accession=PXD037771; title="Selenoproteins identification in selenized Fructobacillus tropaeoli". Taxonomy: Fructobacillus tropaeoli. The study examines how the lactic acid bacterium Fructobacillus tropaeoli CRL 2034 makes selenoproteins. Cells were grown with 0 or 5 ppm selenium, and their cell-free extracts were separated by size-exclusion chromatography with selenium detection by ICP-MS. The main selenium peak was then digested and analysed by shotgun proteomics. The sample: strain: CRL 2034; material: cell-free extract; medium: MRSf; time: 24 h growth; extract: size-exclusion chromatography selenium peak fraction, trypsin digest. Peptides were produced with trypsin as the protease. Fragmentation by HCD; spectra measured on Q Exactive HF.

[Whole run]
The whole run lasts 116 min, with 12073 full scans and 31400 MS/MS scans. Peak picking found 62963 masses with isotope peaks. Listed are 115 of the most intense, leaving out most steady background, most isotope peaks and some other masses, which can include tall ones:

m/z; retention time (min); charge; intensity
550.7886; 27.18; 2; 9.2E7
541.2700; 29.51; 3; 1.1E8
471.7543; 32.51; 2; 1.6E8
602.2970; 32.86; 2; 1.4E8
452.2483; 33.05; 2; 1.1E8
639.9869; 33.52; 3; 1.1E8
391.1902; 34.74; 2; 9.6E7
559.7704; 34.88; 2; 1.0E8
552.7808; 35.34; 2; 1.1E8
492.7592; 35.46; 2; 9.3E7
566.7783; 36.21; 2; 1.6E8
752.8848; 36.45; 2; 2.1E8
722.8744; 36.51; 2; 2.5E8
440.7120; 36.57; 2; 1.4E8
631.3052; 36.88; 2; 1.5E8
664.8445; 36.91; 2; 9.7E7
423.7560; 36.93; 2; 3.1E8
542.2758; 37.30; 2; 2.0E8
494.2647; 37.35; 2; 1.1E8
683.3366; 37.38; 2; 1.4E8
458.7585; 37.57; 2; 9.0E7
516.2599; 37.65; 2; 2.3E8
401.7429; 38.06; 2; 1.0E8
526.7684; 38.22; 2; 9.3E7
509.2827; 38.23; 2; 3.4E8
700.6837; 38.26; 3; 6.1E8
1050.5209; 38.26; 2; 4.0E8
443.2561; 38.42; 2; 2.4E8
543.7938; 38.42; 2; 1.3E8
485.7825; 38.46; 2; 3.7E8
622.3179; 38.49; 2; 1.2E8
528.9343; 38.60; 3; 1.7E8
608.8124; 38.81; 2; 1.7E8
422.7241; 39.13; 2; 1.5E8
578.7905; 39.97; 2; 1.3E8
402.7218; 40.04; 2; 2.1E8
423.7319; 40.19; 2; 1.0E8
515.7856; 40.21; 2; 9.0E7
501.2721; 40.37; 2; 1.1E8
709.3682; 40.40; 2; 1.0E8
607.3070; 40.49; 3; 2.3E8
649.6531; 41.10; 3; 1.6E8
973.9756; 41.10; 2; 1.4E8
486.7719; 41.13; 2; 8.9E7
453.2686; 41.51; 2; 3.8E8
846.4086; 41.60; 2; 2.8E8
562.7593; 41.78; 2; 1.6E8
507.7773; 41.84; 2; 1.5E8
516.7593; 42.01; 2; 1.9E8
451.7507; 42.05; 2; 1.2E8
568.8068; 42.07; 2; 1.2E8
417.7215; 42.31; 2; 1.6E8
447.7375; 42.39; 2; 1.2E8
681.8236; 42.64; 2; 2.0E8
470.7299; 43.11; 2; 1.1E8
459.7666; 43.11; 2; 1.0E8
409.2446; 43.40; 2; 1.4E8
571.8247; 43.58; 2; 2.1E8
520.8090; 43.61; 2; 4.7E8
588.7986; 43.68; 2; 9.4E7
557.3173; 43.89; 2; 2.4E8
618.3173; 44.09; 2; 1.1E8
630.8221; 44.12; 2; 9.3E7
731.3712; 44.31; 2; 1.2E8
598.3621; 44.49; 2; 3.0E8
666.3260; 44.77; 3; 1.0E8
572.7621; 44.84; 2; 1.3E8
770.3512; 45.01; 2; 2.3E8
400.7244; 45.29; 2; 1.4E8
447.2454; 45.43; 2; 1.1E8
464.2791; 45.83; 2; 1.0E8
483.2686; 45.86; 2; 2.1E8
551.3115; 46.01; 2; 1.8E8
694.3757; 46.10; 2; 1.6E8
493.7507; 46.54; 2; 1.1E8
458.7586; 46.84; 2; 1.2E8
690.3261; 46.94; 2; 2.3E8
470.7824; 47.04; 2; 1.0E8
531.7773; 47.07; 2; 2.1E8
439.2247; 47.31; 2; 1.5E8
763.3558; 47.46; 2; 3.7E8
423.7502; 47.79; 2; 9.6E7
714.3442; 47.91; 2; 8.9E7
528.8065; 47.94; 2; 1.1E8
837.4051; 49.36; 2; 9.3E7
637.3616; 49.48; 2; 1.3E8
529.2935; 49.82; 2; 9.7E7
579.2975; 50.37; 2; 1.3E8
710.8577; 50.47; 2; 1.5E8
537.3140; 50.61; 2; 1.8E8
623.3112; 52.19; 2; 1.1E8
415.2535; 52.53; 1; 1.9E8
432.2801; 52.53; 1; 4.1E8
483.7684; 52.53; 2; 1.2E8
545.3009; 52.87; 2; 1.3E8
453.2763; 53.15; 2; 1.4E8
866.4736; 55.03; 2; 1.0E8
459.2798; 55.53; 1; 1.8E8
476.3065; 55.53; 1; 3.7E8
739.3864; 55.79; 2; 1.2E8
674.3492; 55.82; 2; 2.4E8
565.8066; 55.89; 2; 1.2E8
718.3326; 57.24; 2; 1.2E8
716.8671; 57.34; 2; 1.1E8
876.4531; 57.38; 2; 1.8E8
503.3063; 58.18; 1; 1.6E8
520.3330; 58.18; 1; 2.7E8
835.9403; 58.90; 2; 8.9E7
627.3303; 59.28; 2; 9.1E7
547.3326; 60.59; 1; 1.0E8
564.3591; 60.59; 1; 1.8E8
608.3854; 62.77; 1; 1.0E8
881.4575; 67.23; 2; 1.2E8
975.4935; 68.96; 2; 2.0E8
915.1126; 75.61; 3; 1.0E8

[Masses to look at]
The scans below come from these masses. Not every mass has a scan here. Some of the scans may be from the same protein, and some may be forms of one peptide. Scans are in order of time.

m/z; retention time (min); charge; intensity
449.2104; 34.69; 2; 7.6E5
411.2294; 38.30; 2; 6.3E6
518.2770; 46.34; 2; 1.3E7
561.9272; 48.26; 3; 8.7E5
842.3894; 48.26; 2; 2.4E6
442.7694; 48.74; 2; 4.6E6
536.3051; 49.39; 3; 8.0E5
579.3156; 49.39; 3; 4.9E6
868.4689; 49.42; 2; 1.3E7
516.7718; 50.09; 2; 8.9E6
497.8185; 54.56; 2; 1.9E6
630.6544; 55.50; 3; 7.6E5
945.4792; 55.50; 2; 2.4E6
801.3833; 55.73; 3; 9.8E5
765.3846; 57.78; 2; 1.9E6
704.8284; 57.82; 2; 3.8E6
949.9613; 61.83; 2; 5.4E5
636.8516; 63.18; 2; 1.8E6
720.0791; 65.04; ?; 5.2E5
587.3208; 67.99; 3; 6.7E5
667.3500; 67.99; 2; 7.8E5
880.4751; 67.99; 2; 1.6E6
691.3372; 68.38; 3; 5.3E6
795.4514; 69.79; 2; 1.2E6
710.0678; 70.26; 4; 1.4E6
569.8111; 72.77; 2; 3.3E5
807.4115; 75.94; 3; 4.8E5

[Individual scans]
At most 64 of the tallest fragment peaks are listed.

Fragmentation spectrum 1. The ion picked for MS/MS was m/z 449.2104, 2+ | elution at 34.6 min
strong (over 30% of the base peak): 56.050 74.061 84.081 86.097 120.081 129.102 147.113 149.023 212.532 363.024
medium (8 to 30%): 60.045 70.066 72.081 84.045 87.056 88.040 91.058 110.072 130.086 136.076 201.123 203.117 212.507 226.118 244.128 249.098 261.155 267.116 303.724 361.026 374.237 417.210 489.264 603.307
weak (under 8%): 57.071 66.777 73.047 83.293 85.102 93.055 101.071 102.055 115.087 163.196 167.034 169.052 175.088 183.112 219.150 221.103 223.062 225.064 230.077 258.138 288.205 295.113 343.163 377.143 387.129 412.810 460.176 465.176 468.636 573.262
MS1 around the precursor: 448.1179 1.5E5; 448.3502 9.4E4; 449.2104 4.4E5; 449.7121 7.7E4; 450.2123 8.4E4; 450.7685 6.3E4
Peptide candidates:
  M[Oxidation]FNDLNK (0.99)
Protein: Short-chain alcohol dehydrogenase family (FabG) (R53137_KAKDMLNK_00647, A0ABN9YQ01)
Fragment matches:
| m/z | ion |
|---|---|
| 84.081 | imm K-NH3 |
| 86.097 | imm L/I |
| 87.056 | imm N |
| 88.040 | imm D |
| 120.081 | imm F |
| 129.102 | y1-H2O |
| 130.086 | y1-NH3 |
| 147.113 | y1 |
| 244.128 | y2-NH3 |
| 261.155 | y2 |
| 267.116 | a2 |
| 295.113 | b2 |
| 343.163 | internal NDL |
| 374.237 | y3 |
| 377.143 | internal FND |
| 417.210 | precursor-CH4SO 2+ |
| 489.264 | y4 |
| 573.262 | b5-CH4SO |
| 603.307 | y5 |

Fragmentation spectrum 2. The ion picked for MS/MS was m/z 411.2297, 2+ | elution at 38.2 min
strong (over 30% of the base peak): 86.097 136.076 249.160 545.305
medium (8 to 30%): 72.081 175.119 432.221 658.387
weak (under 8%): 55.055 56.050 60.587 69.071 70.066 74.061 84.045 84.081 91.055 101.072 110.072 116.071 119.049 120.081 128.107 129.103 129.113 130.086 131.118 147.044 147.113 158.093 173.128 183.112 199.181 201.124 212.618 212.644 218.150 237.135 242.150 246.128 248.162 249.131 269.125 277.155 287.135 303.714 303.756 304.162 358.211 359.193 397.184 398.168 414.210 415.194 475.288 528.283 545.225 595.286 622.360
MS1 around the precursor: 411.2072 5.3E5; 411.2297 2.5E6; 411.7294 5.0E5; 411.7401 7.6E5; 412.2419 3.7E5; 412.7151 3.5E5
Peptide candidates: unidentified

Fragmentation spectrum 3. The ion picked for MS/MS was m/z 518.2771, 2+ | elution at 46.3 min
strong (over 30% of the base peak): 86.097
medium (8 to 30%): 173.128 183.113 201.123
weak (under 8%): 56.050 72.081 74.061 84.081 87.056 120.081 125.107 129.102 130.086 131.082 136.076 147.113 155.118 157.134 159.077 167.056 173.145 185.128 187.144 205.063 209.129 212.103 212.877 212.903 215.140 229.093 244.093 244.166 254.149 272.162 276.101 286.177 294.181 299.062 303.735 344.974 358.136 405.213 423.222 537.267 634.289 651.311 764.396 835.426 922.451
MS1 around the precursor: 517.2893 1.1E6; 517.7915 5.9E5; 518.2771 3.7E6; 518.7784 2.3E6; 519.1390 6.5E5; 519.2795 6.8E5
Peptide candidates:
  LSKYANDPK (0.90)
Protein: Glycosyltransferase involved in cell wall bisynthesis (RfaB) (R53137_KAKDMLNK_01352, A0ABM9MZX9)
Fragment matches:
| m/z | ion |
|---|---|
| 84.081 | imm K-NH3 |
| 86.097 | imm L/I |
| 87.056 | imm N |
| 129.102 | y1-H2O |
| 130.086 | y1-NH3 |
| 136.076 | imm Y |
| 147.113 | y1 |
| 173.128 | a2 |
| 183.113 | b2-H2O |
| 201.123 | b2 |
| 244.166 | y2 |
| 835.426 | y7 |
| 922.451 | y8 |

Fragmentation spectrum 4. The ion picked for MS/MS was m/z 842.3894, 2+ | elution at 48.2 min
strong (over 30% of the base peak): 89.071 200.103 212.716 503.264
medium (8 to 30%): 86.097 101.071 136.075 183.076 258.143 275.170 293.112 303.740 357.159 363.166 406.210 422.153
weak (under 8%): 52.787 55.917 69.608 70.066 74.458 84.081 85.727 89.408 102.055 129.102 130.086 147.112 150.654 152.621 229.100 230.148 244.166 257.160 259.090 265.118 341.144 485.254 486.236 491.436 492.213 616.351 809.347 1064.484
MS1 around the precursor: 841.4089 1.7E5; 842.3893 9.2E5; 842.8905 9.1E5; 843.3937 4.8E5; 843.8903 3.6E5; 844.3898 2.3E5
Peptide candidates:
  AQYEETQSMIPMQK (0.99)
Protein: Short-chain alcohol dehydrogenase family (FabG) (R53137_KAKDMLNK_00647, A0ABN9YQ01)
Fragment matches:
| m/z | ion |
|---|---|
| 70.066 | imm P |
| 84.081 | imm K-NH3 |
| 86.097 | imm L/I |
| 101.071 | imm Q |
| 102.055 | imm E |
| 129.102 | y1-H2O |
| 130.086 | y1-NH3 |
| 136.075 | imm Y |
| 147.112 | y1 |
| 183.076 | b2-NH3 |
| 200.103 | b2 |
| 229.100 | internal PM |
| 257.160 | y2-H2O |
| 258.143 | y2-NH3 |
| 259.090 | internal EE |
| 265.118 | internal YE-CO |
| 275.170 | y2 |
| 293.112 | internal YE |
| 357.159 | internal PMQ |
| 363.166 | b3 |
| 406.210 | y3 |
| 422.153 | internal YEE |
| 485.254 | y4-H2O |
| 486.236 | y4-NH3 |
| 492.213 | b4 |
| 503.264 | y4 |
| 616.351 | y5 |

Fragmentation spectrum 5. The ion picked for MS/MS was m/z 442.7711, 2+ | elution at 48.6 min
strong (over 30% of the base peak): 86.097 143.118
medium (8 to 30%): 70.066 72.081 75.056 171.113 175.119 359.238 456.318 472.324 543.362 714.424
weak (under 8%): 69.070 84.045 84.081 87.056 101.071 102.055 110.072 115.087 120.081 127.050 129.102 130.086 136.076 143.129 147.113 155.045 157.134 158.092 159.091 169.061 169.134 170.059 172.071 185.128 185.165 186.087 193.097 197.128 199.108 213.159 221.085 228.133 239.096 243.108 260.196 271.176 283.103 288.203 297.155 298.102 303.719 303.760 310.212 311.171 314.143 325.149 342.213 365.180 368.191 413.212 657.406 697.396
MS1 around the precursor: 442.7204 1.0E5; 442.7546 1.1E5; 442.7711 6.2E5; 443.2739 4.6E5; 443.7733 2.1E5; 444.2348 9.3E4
Peptide candidates:
  GIGNAIALR (0.99)
Protein: Short-chain alcohol dehydrogenase family (FabG) (R53137_KAKDMLNK_00647, A0ABN9YQ01)
Fragment matches:
| m/z | ion |
|---|---|
| 86.097 | imm L/I |
| 87.056 | imm N |
| 143.118 | a2 |
| 157.134 | internal AI-CO |
| 158.092 | y1-NH3 |
| 171.113 | b2 |
| 172.071 | internal GN |
| 175.119 | y1 |
| 185.128 | internal AI |
| 186.087 | internal NA |
| 228.133 | b3 |
| 243.108 | internal GNA |
| 271.176 | y2-NH3 |
| 288.203 | y2 |
| 325.149 | b4-NH3 |
| 342.213 | y3-NH3 |
| 359.238 | y3 |
| 413.212 | b5 |
| 472.324 | y4 |
| 543.362 | y5 |
| 657.406 | y6 |
| 697.396 | y7-NH3 |
| 714.424 | y7 |

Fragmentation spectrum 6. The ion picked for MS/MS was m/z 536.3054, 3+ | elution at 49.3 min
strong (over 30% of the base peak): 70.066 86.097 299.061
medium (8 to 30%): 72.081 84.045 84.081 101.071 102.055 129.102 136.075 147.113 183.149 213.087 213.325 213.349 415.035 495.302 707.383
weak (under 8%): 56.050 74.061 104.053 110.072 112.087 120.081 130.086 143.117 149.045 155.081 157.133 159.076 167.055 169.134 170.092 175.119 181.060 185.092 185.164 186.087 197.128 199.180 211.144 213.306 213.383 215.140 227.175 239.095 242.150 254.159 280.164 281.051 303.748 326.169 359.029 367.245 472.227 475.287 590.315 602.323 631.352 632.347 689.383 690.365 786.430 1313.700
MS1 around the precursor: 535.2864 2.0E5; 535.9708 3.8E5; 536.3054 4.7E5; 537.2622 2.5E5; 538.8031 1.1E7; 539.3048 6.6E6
Peptide candidates:
  RPLQPDLPVDQSIK selected as M+1 (0.99)
Protein: Cysteine desulfurase (R53137_KAKDMLNK_00202, A0ABM9MN26)
Fragment matches:
| m/z | ion |
|---|---|
| 70.066 | imm P |
| 72.081 | imm V |
| 74.061 | y1 2+ |
| 84.045 | imm Q-NH3 |
| 84.081 | imm K-NH3 |
| 86.097 | imm L/I |
| 101.071 | imm Q |
| 112.087 | imm R-NH3 |
| 129.102 | y1-H2O |
| 130.086 | y1-NH3 |
| 147.113 | y1 |
| 169.134 | internal PV-CO |
| 175.119 | b3-H2O 2+ |
| 183.149 | internal PL-CO |
| 185.092 | internal PD-CO |
| 197.128 | internal PV |
| 211.144 | internal PL |
| 213.087 | internal PD |
| 242.150 | internal LQ |
| 254.159 | b2 |
| 326.169 | internal PDL |
| 367.245 | b3 |
| 475.287 | y4 |
| 495.302 | b4 |
| 590.315 | y5 |
| 689.383 | y6 |
| 707.383 | b6 |
| 786.430 | y7 |

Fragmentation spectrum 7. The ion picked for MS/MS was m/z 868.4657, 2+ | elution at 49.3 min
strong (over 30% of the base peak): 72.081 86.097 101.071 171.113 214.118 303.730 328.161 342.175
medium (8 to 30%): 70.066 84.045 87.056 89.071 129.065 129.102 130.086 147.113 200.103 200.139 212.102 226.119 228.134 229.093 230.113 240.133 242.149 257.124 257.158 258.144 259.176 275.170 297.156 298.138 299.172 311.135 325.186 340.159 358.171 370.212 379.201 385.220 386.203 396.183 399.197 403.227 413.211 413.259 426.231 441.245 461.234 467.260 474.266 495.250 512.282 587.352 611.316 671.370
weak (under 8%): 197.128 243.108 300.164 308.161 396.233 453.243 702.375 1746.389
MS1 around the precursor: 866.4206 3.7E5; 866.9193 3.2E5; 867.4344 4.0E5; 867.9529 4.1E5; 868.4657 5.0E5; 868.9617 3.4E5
Peptide candidates:
  VNNIAPGAINTPINAEK (0.90)
Protein: Short-chain alcohol dehydrogenase family (FabG) (R53137_KAKDMLNK_00647, A0ABN9YQ01)
Fragment matches:
| m/z | ion |
|---|---|
| 70.066 | imm P |
| 72.081 | imm V |
| 84.045 | imm E-H2O |
| 86.097 | imm L/I |
| 87.056 | imm N |
| 129.102 | y1-H2O |
| 130.086 | y1-NH3 |
| 147.113 | y1 |
| 214.118 | b2 |
| 226.119 | internal APG |
| 242.149 | internal GAI |
| 258.144 | y2-H2O |
| 297.156 | internal APGA |
| 299.172 | internal NIA |
| 300.164 | a3 |
| 311.135 | b3-NH3 |
| 325.186 | internal PIN |
| 328.161 | b3 |
| 342.175 | internal NNI |
| 413.211 | internal NNIA |
| 426.231 | internal INTP |
| 441.245 | b4 |
| 453.243 | internal PGAIN |
| 461.234 | y4 |
| 495.250 | b5-NH3 |
| 512.282 | b5 |
| 671.370 | y6 |

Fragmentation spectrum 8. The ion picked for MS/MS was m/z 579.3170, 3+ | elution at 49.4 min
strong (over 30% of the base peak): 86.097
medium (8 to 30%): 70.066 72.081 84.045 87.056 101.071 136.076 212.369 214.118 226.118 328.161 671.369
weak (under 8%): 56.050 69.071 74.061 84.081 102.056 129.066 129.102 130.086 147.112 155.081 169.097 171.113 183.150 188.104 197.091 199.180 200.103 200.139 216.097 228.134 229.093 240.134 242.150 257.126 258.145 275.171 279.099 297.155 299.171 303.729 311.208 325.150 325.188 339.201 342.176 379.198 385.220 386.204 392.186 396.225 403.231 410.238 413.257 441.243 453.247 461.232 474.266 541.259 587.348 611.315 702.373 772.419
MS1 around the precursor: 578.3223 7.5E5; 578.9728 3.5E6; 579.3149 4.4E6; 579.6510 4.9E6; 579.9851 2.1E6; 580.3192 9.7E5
Same neutral mass as scan 7, in a different charge state and at about the same time. Shared peaks include scan 7's b2, b3, b4, y1, y4 and y6.
Peptide candidates:
  VNNIAPGAINTPINAEK (0.90)
Protein: Short-chain alcohol dehydrogenase family (FabG) (R53137_KAKDMLNK_00647, A0ABN9YQ01)
Fragment matches:
| m/z | ion |
|---|---|
| 70.066 | imm P |
| 72.081 | imm V |
| 74.061 | y1 2+ |
| 84.045 | imm E-H2O |
| 84.081 | imm K-NH3 |
| 86.097 | imm L/I |
| 87.056 | imm N |
| 101.071 | internal GA-CO |
| 102.056 | imm E |
| 129.066 | internal GA |
| 129.102 | y1-H2O |
| 130.086 | y1-NH3 |
| 147.112 | y1 |
| 155.081 | internal PG |
| 169.097 | internal AP |
| 188.104 | internal NT-CO |
| 197.091 | b2-NH3 |
| 200.139 | internal NI-CO |
| 214.118 | b2 |
| 216.097 | internal NT |
| 226.118 | internal APG |
| 228.134 | internal NI |
| 229.093 | internal NN |
| 242.150 | internal GAI |
| 258.145 | y2-H2O |
| 297.155 | internal APGA |
| 299.171 | internal NIA |
| 325.188 | internal PIN |
| 328.161 | b3 |
| 339.201 | internal IAPG |
| 342.176 | internal NNI |
| 396.225 | internal NIAP |
| 441.243 | b4 |
| 453.247 | internal PGAIN |
| 461.232 | y4 |
| 671.369 | y6 |
| 772.419 | y7 |

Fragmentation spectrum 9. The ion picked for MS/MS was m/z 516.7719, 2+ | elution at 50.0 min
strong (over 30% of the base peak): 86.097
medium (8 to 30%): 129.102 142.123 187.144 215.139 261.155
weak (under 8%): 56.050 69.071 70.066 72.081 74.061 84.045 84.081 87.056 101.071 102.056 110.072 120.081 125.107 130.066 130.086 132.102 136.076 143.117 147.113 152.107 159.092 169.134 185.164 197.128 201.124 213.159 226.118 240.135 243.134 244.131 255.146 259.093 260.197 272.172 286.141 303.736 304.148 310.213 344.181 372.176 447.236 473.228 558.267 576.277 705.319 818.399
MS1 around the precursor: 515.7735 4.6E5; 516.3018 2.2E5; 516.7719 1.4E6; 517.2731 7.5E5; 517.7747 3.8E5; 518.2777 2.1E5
Peptide candidates:
  ITLEEWNK (0.99)
Protein: Short-chain alcohol dehydrogenase family (FabG) (R53137_KAKDMLNK_00647, A0ABN9YQ01)
Fragment matches:
| m/z | ion |
|---|---|
| 74.061 | imm T |
| 84.045 | imm E-H2O |
| 84.081 | imm K-NH3 |
| 86.097 | imm L/I |
| 87.056 | imm N |
| 102.056 | imm E |
| 129.102 | y1-H2O |
| 130.086 | y1-NH3 |
| 147.113 | y1 |
| 159.092 | imm W |
| 187.144 | a2 |
| 197.128 | b2-H2O |
| 215.139 | b2 |
| 243.134 | internal LE |
| 244.131 | y2-NH3 |
| 259.093 | internal EE |
| 261.155 | y2 |
| 310.213 | b3-H2O |
| 344.181 | internal TLE |
| 372.176 | internal LEE |
| 447.236 | y3 |
| 558.267 | y4-H2O |
| 576.277 | y4 |
| 705.319 | y5 |
| 818.399 | y6 |

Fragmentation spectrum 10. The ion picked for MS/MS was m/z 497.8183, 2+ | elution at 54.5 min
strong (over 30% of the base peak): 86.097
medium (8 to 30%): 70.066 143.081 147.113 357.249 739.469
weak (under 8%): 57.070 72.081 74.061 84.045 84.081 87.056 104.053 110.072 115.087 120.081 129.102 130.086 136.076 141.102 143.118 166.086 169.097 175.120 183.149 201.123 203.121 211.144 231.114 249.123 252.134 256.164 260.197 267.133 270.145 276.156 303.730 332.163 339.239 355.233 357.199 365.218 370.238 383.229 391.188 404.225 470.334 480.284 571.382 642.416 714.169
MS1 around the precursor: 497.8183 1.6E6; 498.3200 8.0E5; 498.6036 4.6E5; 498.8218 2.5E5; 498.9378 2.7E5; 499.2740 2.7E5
Peptide candidates:
  AALPATLPLK (0.99)
Protein: Homoserine kinase (thrB, A0A3F3H7D6)
Fragment matches:
| m/z | ion |
|---|---|
| 70.066 | imm P |
| 74.061 | imm T |
| 84.081 | imm K-NH3 |
| 86.097 | imm L/I |
| 115.087 | a2 |
| 129.102 | y1-H2O |
| 130.086 | y1-NH3 |
| 141.102 | internal PA-CO |
| 143.081 | b2 |
| 147.113 | y1 |
| 169.097 | internal PA |
| 183.149 | internal LP-CO |
| 211.144 | internal LP |
| 252.134 | internal PAT-H2O |
| 256.164 | b3 |
| 260.197 | y2 |
| 270.145 | internal PAT |
| 339.239 | y3-H2O |
| 357.249 | y3 |
| 370.238 | y7 2+ |
| 383.229 | internal LPAT |
| 470.334 | y4 |
| 480.284 | internal PATLP |
| 571.382 | y5 |
| 642.416 | y6 |
| 739.469 | y7 |

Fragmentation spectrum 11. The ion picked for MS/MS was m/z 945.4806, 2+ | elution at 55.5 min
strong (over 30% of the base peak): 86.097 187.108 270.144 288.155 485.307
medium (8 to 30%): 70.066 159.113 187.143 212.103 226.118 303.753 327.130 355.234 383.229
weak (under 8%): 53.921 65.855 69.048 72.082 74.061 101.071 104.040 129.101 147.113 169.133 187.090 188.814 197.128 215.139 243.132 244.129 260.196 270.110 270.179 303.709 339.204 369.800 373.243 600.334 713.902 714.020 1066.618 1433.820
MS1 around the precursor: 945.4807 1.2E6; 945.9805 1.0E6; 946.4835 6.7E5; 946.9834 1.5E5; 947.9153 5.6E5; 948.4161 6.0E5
Peptide candidates:
  SVTIPNDGTYEIDPQIK (0.90)
Protein: Cysteine desulfurase (R53137_KAKDMLNK_00202, A0ABM9MN26)
Fragment matches:
| m/z | ion |
|---|---|
| 70.066 | imm P |
| 72.082 | imm V |
| 74.061 | imm T |
| 86.097 | imm L/I |
| 101.071 | imm Q |
| 129.101 | y1-H2O |
| 147.113 | y1 |
| 159.113 | a2 |
| 187.108 | b2 |
| 187.143 | internal TI-CO |
| 197.128 | internal TI-H2O |
| 212.103 | internal PN |
| 215.139 | internal TI |
| 226.118 | internal PQ |
| 243.132 | internal EI |
| 260.196 | y2 |
| 270.144 | b3-H2O |
| 288.155 | b3 |
| 327.130 | internal PND |
| 339.204 | internal PQI |
| 383.229 | b4-H2O |
| 485.307 | y4 |
| 600.334 | y5 |

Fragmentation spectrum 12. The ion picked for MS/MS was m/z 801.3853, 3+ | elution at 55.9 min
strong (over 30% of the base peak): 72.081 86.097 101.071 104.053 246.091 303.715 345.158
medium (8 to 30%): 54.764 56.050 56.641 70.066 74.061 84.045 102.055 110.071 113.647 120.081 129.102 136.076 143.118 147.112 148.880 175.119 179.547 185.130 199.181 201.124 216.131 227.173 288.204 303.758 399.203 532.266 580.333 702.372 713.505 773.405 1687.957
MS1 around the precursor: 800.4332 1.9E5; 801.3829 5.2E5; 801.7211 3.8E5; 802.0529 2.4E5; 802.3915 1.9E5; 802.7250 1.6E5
Peptide candidates:
  MNVVINYHSDEAGAQAAVDEIR (0.90)
Protein: Short-chain alcohol dehydrogenase family (FabG) (R53137_KAKDMLNK_00647, A0ABN9YQ01)
Fragment matches:
| m/z | ion |
|---|---|
| 72.081 | imm V |
| 84.045 | imm E-H2O |
| 86.097 | imm L/I |
| 101.071 | imm Q |
| 102.055 | imm E |
| 104.053 | imm M |
| 110.071 | imm H |
| 136.076 | imm Y |
| 175.119 | y1 |
| 246.091 | b2 |
| 288.204 | y2 |
| 345.158 | b3 |
| 532.266 | y4 |
| 702.372 | y6 |
| 773.405 | y7 |

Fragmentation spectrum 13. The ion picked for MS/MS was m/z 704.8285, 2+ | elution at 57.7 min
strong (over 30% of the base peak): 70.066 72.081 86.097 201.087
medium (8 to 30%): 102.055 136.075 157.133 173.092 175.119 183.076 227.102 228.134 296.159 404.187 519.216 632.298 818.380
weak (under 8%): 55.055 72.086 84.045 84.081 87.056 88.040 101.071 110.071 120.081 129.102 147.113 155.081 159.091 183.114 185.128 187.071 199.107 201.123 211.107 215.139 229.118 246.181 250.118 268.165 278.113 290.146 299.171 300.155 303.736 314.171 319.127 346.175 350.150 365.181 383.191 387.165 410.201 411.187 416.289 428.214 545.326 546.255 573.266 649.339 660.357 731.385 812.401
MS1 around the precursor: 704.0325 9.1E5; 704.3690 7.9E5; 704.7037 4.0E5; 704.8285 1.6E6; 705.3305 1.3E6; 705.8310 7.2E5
Peptide candidates:
  EALNYWLDNDR (0.99)
Protein: Short-chain alcohol dehydrogenase family (FabG) (R53137_KAKDMLNK_00647, A0ABN9YQ01)
Fragment matches:
| m/z | ion |
|---|---|
| 84.045 | imm E-H2O |
| 86.097 | imm L/I |
| 87.056 | imm N |
| 88.040 | imm D |
| 102.055 | a1 |
| 136.075 | imm Y |
| 157.133 | internal AL-CO |
| 159.091 | imm W |
| 173.092 | a2 |
| 175.119 | y1 |
| 183.076 | b2-H2O |
| 185.128 | internal AL |
| 201.087 | b2 |
| 201.123 | internal LD-CO |
| 229.118 | internal LD |
| 250.118 | internal NY-CO |
| 278.113 | internal NY |
| 290.146 | y2 |
| 296.159 | b3-H2O |
| 299.171 | internal ALN |
| 314.171 | b3 |
| 350.150 | internal YW |
| 387.165 | y3-NH3 |
| 404.187 | y3 |
| 410.201 | b4-H2O |
| 411.187 | b4-NH3 |
| 428.214 | b4 |
| 519.216 | y4 |
| 573.266 | b5-H2O |
| 632.298 | y5 |
| 818.380 | y6 |
Probable co-eluting peptide: VQNHLGYPEVELADEGLVK (3+, m/z 704.03): y1 147.113, b2 228.134, y2 246.181, y4 416.289, y5 545.326, b6 649.339, y6 660.357, b7 812.401

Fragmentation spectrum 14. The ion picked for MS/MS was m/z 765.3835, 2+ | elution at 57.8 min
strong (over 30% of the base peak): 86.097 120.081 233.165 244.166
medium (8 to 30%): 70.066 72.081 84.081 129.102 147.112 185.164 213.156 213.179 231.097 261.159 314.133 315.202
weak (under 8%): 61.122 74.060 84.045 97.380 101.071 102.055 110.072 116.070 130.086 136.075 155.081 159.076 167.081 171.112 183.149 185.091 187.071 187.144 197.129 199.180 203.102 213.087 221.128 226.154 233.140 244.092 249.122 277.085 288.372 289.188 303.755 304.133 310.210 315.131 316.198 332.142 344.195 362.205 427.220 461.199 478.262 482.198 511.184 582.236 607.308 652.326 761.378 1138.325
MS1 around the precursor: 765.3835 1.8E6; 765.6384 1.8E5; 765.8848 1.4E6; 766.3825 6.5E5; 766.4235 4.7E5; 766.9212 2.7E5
Peptide candidates:
  LFTETIAM[Oxidation]EYAPK (0.99)
Protein: Short-chain alcohol dehydrogenase family (FabG) (R53137_KAKDMLNK_00647, A0ABN9YQ01)
Fragment matches:
| m/z | ion |
|---|---|
| 70.066 | imm P |
| 74.060 | imm T |
| 84.045 | imm E-H2O |
| 84.081 | imm K-NH3 |
| 86.097 | imm L/I |
| 102.055 | imm E |
| 120.081 | imm F |
| 129.102 | y1-H2O |
| 130.086 | y1-NH3 |
| 136.075 | imm Y |
| 147.112 | y1 |
| 203.102 | internal TE-CO |
| 213.087 | internal TE-H2O |
| 221.128 | internal FT-CO |
| 226.154 | y2-H2O |
| 231.097 | internal TE |
| 233.165 | a2 |
| 244.166 | y2 |
| 249.122 | internal FT |
| 261.159 | b2 |
| 277.085 | internal M[Oxidation]E |
| 314.133 | internal TET-H2O |
| 315.202 | y3 |
| 332.142 | internal TET |
| 344.195 | b3-H2O |
| 362.205 | b3 |
| 461.199 | internal EYAP |
| 478.262 | y4 |
| 511.184 | internal AM[Oxidation]EY |
| 607.308 | y5 |
| 761.378 | y7-CH4SO |

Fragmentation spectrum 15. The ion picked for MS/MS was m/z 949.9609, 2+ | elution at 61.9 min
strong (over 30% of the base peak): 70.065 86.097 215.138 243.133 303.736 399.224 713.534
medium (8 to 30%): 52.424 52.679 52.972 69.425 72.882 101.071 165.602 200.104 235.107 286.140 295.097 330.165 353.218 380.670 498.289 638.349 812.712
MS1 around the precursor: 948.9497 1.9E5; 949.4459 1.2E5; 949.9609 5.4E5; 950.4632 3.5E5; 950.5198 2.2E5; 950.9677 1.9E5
Peptide candidates: unknown

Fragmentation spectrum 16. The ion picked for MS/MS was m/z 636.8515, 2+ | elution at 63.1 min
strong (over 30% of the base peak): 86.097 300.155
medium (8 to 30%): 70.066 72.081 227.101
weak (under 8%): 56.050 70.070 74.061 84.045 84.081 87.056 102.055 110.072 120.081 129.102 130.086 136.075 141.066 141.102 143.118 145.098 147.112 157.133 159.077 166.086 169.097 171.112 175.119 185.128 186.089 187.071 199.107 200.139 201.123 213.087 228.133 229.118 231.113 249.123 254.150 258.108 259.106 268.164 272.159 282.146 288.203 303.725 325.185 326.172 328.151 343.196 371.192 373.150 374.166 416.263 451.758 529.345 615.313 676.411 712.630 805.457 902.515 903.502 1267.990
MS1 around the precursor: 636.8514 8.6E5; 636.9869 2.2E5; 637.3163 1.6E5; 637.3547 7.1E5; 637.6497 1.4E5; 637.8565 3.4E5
Peptide candidates:
  ADLAPEFLQIR (0.99)
Protein: Homoserine kinase (thrB, A0A3F3H7D6)
Fragment matches:
| m/z | ion |
|---|---|
| 70.066 | imm P |
| 84.045 | imm E-H2O |
| 86.097 | imm L/I |
| 102.055 | imm E |
| 120.081 | imm F |
| 141.102 | internal AP-CO |
| 157.133 | internal LA-CO |
| 159.077 | a2 |
| 169.097 | internal AP |
| 175.119 | y1 |
| 185.128 | internal LA |
| 187.071 | b2 |
| 199.107 | internal PE-CO |
| 201.123 | internal DL-CO |
| 227.101 | internal PE |
| 229.118 | internal DL |
| 272.159 | a3 |
| 282.146 | b3-H2O |
| 288.203 | y2 |
| 300.155 | b3 |
| 343.196 | a4 |
| 371.192 | b4 |
| 416.263 | y3 |
| 451.758 | y7 2+ |
| 529.345 | y4 |
| 615.313 | internal PEFLQ |
| 676.411 | y5 |
| 805.457 | y6 |
| 902.515 | y7 |

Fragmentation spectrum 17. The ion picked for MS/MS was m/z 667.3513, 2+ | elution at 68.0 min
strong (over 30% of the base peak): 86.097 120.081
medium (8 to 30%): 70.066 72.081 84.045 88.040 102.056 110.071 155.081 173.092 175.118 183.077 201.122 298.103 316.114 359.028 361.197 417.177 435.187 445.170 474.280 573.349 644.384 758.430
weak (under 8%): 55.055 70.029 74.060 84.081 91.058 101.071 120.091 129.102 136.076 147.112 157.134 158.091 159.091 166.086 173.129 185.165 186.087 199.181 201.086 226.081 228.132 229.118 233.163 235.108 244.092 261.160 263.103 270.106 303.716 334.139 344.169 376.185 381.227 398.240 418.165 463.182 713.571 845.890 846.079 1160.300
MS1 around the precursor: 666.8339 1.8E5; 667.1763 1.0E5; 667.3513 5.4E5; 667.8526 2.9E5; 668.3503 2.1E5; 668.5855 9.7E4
Peptide candidates:
  EADFINAVIWR (0.99)
Protein: Single-stranded DNA-binding protein (FTRO_0080390, A0A3F3HB37)
Fragment matches:
| m/z | ion |
|---|---|
| 72.081 | imm V |
| 84.045 | imm E-H2O |
| 86.097 | imm L/I |
| 88.040 | imm D |
| 102.056 | a1 |
| 120.081 | imm F |
| 158.091 | y1-NH3 |
| 159.091 | imm W |
| 173.092 | a2 |
| 175.118 | y1 |
| 183.077 | b2-H2O |
| 186.087 | internal NA |
| 201.086 | b2 |
| 228.132 | internal IN |
| 233.163 | internal FI-CO |
| 235.108 | internal DF-CO |
| 261.160 | internal FI |
| 263.103 | internal DF |
| 298.103 | b3-H2O |
| 316.114 | b3 |
| 334.139 | internal ADF |
| 344.169 | y2-NH3 |
| 361.197 | y2 |
| 376.185 | internal DFI |
| 398.240 | internal INAV |
| 435.187 | a4 |
| 445.170 | b4-H2O |
| 463.182 | b4 |
| 474.280 | y3 |
| 573.349 | y4 |
| 644.384 | y5 |
| 758.430 | y6 |

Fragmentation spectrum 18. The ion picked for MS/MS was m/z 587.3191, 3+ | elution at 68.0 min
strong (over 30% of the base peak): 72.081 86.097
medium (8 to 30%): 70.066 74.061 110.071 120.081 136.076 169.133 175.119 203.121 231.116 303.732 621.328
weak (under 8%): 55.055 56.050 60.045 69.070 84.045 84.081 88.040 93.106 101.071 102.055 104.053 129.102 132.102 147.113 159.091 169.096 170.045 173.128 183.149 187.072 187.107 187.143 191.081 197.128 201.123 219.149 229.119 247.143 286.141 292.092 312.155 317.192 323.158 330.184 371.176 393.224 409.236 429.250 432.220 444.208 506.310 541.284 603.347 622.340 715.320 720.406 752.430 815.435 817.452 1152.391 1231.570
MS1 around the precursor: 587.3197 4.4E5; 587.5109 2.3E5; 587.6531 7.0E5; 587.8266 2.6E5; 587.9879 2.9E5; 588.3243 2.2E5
Peptide candidates:
  MVVVSAGEVAPVDIFAR (0.99)
Protein: Cysteine desulfurase (R53137_KAKDMLNK_00202, A0ABM9MN26)
Fragment matches:
| m/z | ion |
|---|---|
| 60.045 | imm S |
| 70.066 | imm P |
| 72.081 | imm V |
| 84.045 | imm E-H2O |
| 86.097 | imm L/I |
| 88.040 | imm D |
| 102.055 | imm E |
| 104.053 | imm M |
| 120.081 | imm F |
| 169.096 | internal AP |
| 169.133 | internal PV-CO |
| 175.119 | y1 |
| 187.072 | internal GE |
| 187.107 | internal VS |
| 197.128 | internal PV |
| 201.123 | internal EV-CO |
| 203.121 | a2 |
| 229.119 | internal EV |
| 231.116 | b2 |
| 286.141 | internal GEV |
| 312.155 | internal PVD |
| 330.184 | b3 |
| 393.224 | y3 |
| 409.236 | y7 2+ |
| 429.250 | b4 |
| 506.310 | y4 |
| 621.328 | y5 |
| 720.406 | y6 |
| 817.452 | y7 |

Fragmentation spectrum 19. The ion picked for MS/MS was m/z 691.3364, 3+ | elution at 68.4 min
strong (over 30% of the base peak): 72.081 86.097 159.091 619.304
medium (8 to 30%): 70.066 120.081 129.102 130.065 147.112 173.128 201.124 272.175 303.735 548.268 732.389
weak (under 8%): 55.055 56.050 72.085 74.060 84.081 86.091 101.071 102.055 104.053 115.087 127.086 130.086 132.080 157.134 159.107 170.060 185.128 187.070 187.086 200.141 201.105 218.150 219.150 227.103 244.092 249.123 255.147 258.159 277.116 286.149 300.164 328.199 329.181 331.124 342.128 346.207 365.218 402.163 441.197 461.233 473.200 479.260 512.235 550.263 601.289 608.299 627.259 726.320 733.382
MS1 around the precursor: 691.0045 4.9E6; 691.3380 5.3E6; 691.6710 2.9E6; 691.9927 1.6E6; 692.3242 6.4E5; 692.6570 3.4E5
Peptide candidates:
  IGDPEDVADAAVWLASDQAK selected as M+1 (0.99)
Protein: Short-chain alcohol dehydrogenase family (FabG) (R53137_KAKDMLNK_00647, A0ABN9YQ01)
Fragment matches:
| m/z | ion |
|---|---|
| 70.066 | imm P |
| 72.081 | imm V |
| 74.060 | y1 2+ |
| 84.081 | imm K-NH3 |
| 86.097 | imm L/I |
| 101.071 | imm Q |
| 102.055 | imm E |
| 129.102 | y1-H2O |
| 130.086 | y1-NH3 |
| 147.112 | y1 |
| 157.134 | internal LA-CO |
| 159.091 | imm W |
| 185.128 | internal LA |
| 187.070 | internal AD |
| 200.141 | y2-H2O |
| 201.124 | y2-NH3 |
| 218.150 | y2 |
| 227.103 | internal PE |
| 244.092 | internal DQ |
| 328.199 | y3-H2O |
| 329.181 | y3-NH3 |
| 331.124 | internal SDQ |
| 342.128 | internal DPE |
| 346.207 | y3 |
| 402.163 | internal ASDQ |
| 441.197 | internal PEDV |
| 461.233 | y4 |
| 512.235 | b5 |
| 548.268 | y5 |
| 601.289 | y6-H2O |
| 619.304 | y6 |
| 627.259 | b6 |
| 726.320 | b7 |
| 732.389 | y7 |

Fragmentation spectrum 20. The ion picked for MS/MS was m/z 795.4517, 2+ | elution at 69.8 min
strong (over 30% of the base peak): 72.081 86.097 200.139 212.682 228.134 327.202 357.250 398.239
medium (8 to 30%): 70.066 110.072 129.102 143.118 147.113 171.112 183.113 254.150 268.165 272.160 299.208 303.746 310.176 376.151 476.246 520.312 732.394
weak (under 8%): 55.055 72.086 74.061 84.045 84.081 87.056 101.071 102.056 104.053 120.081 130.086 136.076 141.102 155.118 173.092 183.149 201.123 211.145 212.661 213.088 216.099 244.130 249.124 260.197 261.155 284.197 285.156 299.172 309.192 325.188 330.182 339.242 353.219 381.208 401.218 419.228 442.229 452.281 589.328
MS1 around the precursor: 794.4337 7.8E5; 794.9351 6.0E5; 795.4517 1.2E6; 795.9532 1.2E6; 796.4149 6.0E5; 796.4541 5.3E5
Peptide candidates:
  NLVAVTFIPDYPLK (0.99)
Protein: Homoserine kinase (thrB, A0A3F3H7D6)
Fragment matches:
| m/z | ion |
|---|---|
| 70.066 | imm P |
| 72.081 | imm V |
| 74.061 | imm T |
| 84.081 | imm K-NH3 |
| 86.097 | imm L/I |
| 87.056 | a1 |
| 120.081 | imm F |
| 129.102 | y1-H2O |
| 130.086 | y1-NH3 |
| 136.076 | imm Y |
| 143.118 | internal VA-CO |
| 147.113 | y1 |
| 171.112 | internal VA |
| 183.113 | internal VT-H2O |
| 183.149 | internal IP-CO |
| 200.139 | a2 |
| 201.123 | internal VT |
| 211.145 | internal IP |
| 213.088 | internal PD |
| 228.134 | b2 |
| 249.124 | internal TF |
| 254.150 | internal AVT-H2O |
| 260.197 | y2 |
| 272.160 | internal AVT |
| 284.197 | internal LVA |
| 299.208 | a3 |
| 309.192 | b3-H2O |
| 310.176 | b3-NH3 |
| 327.202 | b3 |
| 357.250 | y3 |
| 376.151 | internal PDY |
| 381.208 | b4-NH3 |
| 398.239 | b4 |
| 419.228 | internal AVTF |
| 520.312 | y4 |
| 732.394 | y6 |

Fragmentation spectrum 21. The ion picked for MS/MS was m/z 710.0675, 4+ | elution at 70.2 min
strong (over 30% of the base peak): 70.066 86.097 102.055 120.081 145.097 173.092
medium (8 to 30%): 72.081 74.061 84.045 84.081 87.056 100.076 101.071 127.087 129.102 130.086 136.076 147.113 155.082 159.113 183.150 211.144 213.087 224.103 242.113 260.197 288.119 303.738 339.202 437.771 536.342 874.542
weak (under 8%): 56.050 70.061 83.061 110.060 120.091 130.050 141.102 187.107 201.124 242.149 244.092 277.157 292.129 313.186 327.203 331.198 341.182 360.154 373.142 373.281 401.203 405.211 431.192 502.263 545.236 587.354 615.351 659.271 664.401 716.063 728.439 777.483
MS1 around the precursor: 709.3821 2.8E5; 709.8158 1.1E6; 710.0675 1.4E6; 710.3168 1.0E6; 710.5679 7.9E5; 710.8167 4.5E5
Peptide candidates: no reliable match

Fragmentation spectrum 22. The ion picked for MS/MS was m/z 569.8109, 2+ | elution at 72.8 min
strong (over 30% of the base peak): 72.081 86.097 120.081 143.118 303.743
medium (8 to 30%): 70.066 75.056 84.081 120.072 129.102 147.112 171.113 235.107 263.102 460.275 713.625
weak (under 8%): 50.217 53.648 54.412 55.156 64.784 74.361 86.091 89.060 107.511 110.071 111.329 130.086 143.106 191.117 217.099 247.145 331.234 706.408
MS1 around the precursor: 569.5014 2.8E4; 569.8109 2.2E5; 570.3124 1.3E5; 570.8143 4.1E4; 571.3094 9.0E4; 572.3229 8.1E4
Peptide candidates:
  GIFDFVELAK (0.99)
Protein: Glycosyltransferase involved in cell wall bisynthesis (RfaB) (R53137_KAKDMLNK_01352, A0ABM9MZX9)
Fragment matches:
| m/z | ion |
|---|---|
| 72.081 | imm V |
| 84.081 | imm K-NH3 |
| 86.097 | imm L/I |
| 120.081 | imm F |
| 129.102 | y1-H2O |
| 130.086 | y1-NH3 |
| 143.118 | a2 |
| 147.112 | y1 |
| 171.113 | b2 |
| 235.107 | internal FD-CO |
| 247.145 | internal FV |
| 263.102 | internal FD |
| 331.234 | y3 |
| 460.275 | y4 |
| 706.408 | y6 |

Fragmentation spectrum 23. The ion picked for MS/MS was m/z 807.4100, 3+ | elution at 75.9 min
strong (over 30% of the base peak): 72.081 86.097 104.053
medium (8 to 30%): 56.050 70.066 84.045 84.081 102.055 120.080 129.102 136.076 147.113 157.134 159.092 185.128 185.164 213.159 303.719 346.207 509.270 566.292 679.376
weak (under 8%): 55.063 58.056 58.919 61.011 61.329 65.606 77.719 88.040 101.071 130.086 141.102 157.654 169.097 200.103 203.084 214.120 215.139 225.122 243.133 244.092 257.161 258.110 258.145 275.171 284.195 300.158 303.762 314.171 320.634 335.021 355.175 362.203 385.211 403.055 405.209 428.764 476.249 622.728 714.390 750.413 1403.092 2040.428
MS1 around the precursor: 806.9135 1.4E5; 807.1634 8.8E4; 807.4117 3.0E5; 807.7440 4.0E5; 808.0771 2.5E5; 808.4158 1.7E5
Peptide candidates:
  LVAGDSQNLADAMAALEALGYAQK (0.90)
Protein: Holliday junction branch migration complex subunit RuvA (ruvA, A0A3F3GZY5)
Fragment matches:
| m/z | ion |
|---|---|
| 72.081 | imm V |
| 84.045 | imm E-H2O |
| 84.081 | imm K-NH3 |
| 86.097 | imm L/I |
| 88.040 | imm D |
| 101.071 | imm Q |
| 102.055 | imm E |
| 104.053 | imm M |
| 129.102 | y1-H2O |
| 130.086 | y1-NH3 |
| 136.076 | imm Y |
| 147.113 | y1 |
| 157.134 | internal LA-CO |
| 185.128 | internal LA |
| 185.164 | a2 |
| 200.103 | internal AQ |
| 203.084 | internal AM |
| 213.159 | b2 |
| 215.139 | internal LE-CO |
| 225.122 | internal LE-H2O |
| 243.133 | internal LE |
| 244.092 | internal AGD |
| 257.161 | y2-H2O |
| 258.110 | internal ADA |
| 258.145 | y2-NH3 |
| 275.171 | y2 |
| 284.195 | b3 |
| 314.171 | internal ALE |
| 346.207 | y3 |
| 405.209 | internal ALGY |
| 509.270 | y4 |
| 566.292 | y5 |
| 679.376 | y6 |
| 750.413 | y7 |

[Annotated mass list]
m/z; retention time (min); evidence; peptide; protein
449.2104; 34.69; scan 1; M[Oxidation]FNDLNK; Short-chain alcohol dehydrogenase family (FabG) (A0ABN9YQ01)
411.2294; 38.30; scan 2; no label; -
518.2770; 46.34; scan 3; LSKYANDPK; Glycosyltransferase involved in cell wall bisynthesis (RfaB) (A0ABM9MZX9)
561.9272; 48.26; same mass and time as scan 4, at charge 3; AQYEETQSMIPMQK; Short-chain alcohol dehydrogenase family (FabG) (A0ABN9YQ01)
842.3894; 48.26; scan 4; AQYEETQSMIPMQK; Short-chain alcohol dehydrogenase family (FabG) (A0ABN9YQ01)
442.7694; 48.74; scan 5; GIGNAIALR; Short-chain alcohol dehydrogenase family (FabG) (A0ABN9YQ01)
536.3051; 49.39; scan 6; RPLQPDLPVDQSIK selected as M+1; Cysteine desulfurase (A0ABM9MN26)
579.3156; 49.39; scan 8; VNNIAPGAINTPINAEK; Short-chain alcohol dehydrogenase family (FabG) (A0ABN9YQ01)
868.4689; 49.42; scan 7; VNNIAPGAINTPINAEK; Short-chain alcohol dehydrogenase family (FabG) (A0ABN9YQ01)
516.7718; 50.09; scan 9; ITLEEWNK; Short-chain alcohol dehydrogenase family (FabG) (A0ABN9YQ01)
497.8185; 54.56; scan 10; AALPATLPLK; thrB
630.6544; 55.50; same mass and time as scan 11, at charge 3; SVTIPNDGTYEIDPQIK; Cysteine desulfurase (A0ABM9MN26)
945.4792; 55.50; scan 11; SVTIPNDGTYEIDPQIK; Cysteine desulfurase (A0ABM9MN26)
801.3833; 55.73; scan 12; MNVVINYHSDEAGAQAAVDEIR; Short-chain alcohol dehydrogenase family (FabG) (A0ABN9YQ01)
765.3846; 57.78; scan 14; LFTETIAM[Oxidation]EYAPK; Short-chain alcohol dehydrogenase family (FabG) (A0ABN9YQ01)
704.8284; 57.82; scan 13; EALNYWLDNDR; Short-chain alcohol dehydrogenase family (FabG) (A0ABN9YQ01)
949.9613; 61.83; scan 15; no label; -
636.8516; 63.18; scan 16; ADLAPEFLQIR; thrB
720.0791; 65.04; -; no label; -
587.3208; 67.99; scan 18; MVVVSAGEVAPVDIFAR; Cysteine desulfurase (A0ABM9MN26)
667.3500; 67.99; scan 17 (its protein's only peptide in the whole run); EADFINAVIWR; Single-stranded DNA-binding protein (A0A3F3HB37) (rests on one peptide)
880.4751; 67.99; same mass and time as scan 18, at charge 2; MVVVSAGEVAPVDIFAR; Cysteine desulfurase (A0ABM9MN26)
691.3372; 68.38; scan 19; IGDPEDVADAAVWLASDQAK selected as M+1; Short-chain alcohol dehydrogenase family (FabG) (A0ABN9YQ01)
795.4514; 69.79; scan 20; NLVAVTFIPDYPLK; thrB
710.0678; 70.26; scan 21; no label; -
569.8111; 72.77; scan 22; GIFDFVELAK; Glycosyltransferase involved in cell wall bisynthesis (RfaB) (A0ABM9MZX9)
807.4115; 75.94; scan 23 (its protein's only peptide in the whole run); LVAGDSQNLADAMAALEALGYAQK; ruvA (rests on one peptide)

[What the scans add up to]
- Scans 1, 4, 5, 7, 8, 9, 12, 13, 14 and 19: 9 peptides of Short-chain alcohol dehydrogenase family (FabG) (R53137_KAKDMLNK_00647, A0ABN9YQ01). These scans cover residues 1-7, 18-26, 32-53, 104-111, 126-136, 167-179, 183-199 and 204-237 of its 261 residues.
- Scans 3 and 22: 2 peptides of Glycosyltransferase involved in cell wall bisynthesis (RfaB) (R53137_KAKDMLNK_01352, A0ABM9MZX9). These scans cover residues 159-167 and 196-205 of its 378 residues.
- Scans 6, 11 and 18: 3 peptides of Cysteine desulfurase (R53137_KAKDMLNK_00202, A0ABM9MN26). These scans cover residues 6-22, 43-56 and 70-86 of its 113 residues.
- Scans 10, 16 and 20: 3 peptides of Homoserine kinase (thrB, A0A3F3H7D6). These scans cover residues 154-167, 173-182 and 221-231 of its 293 residues.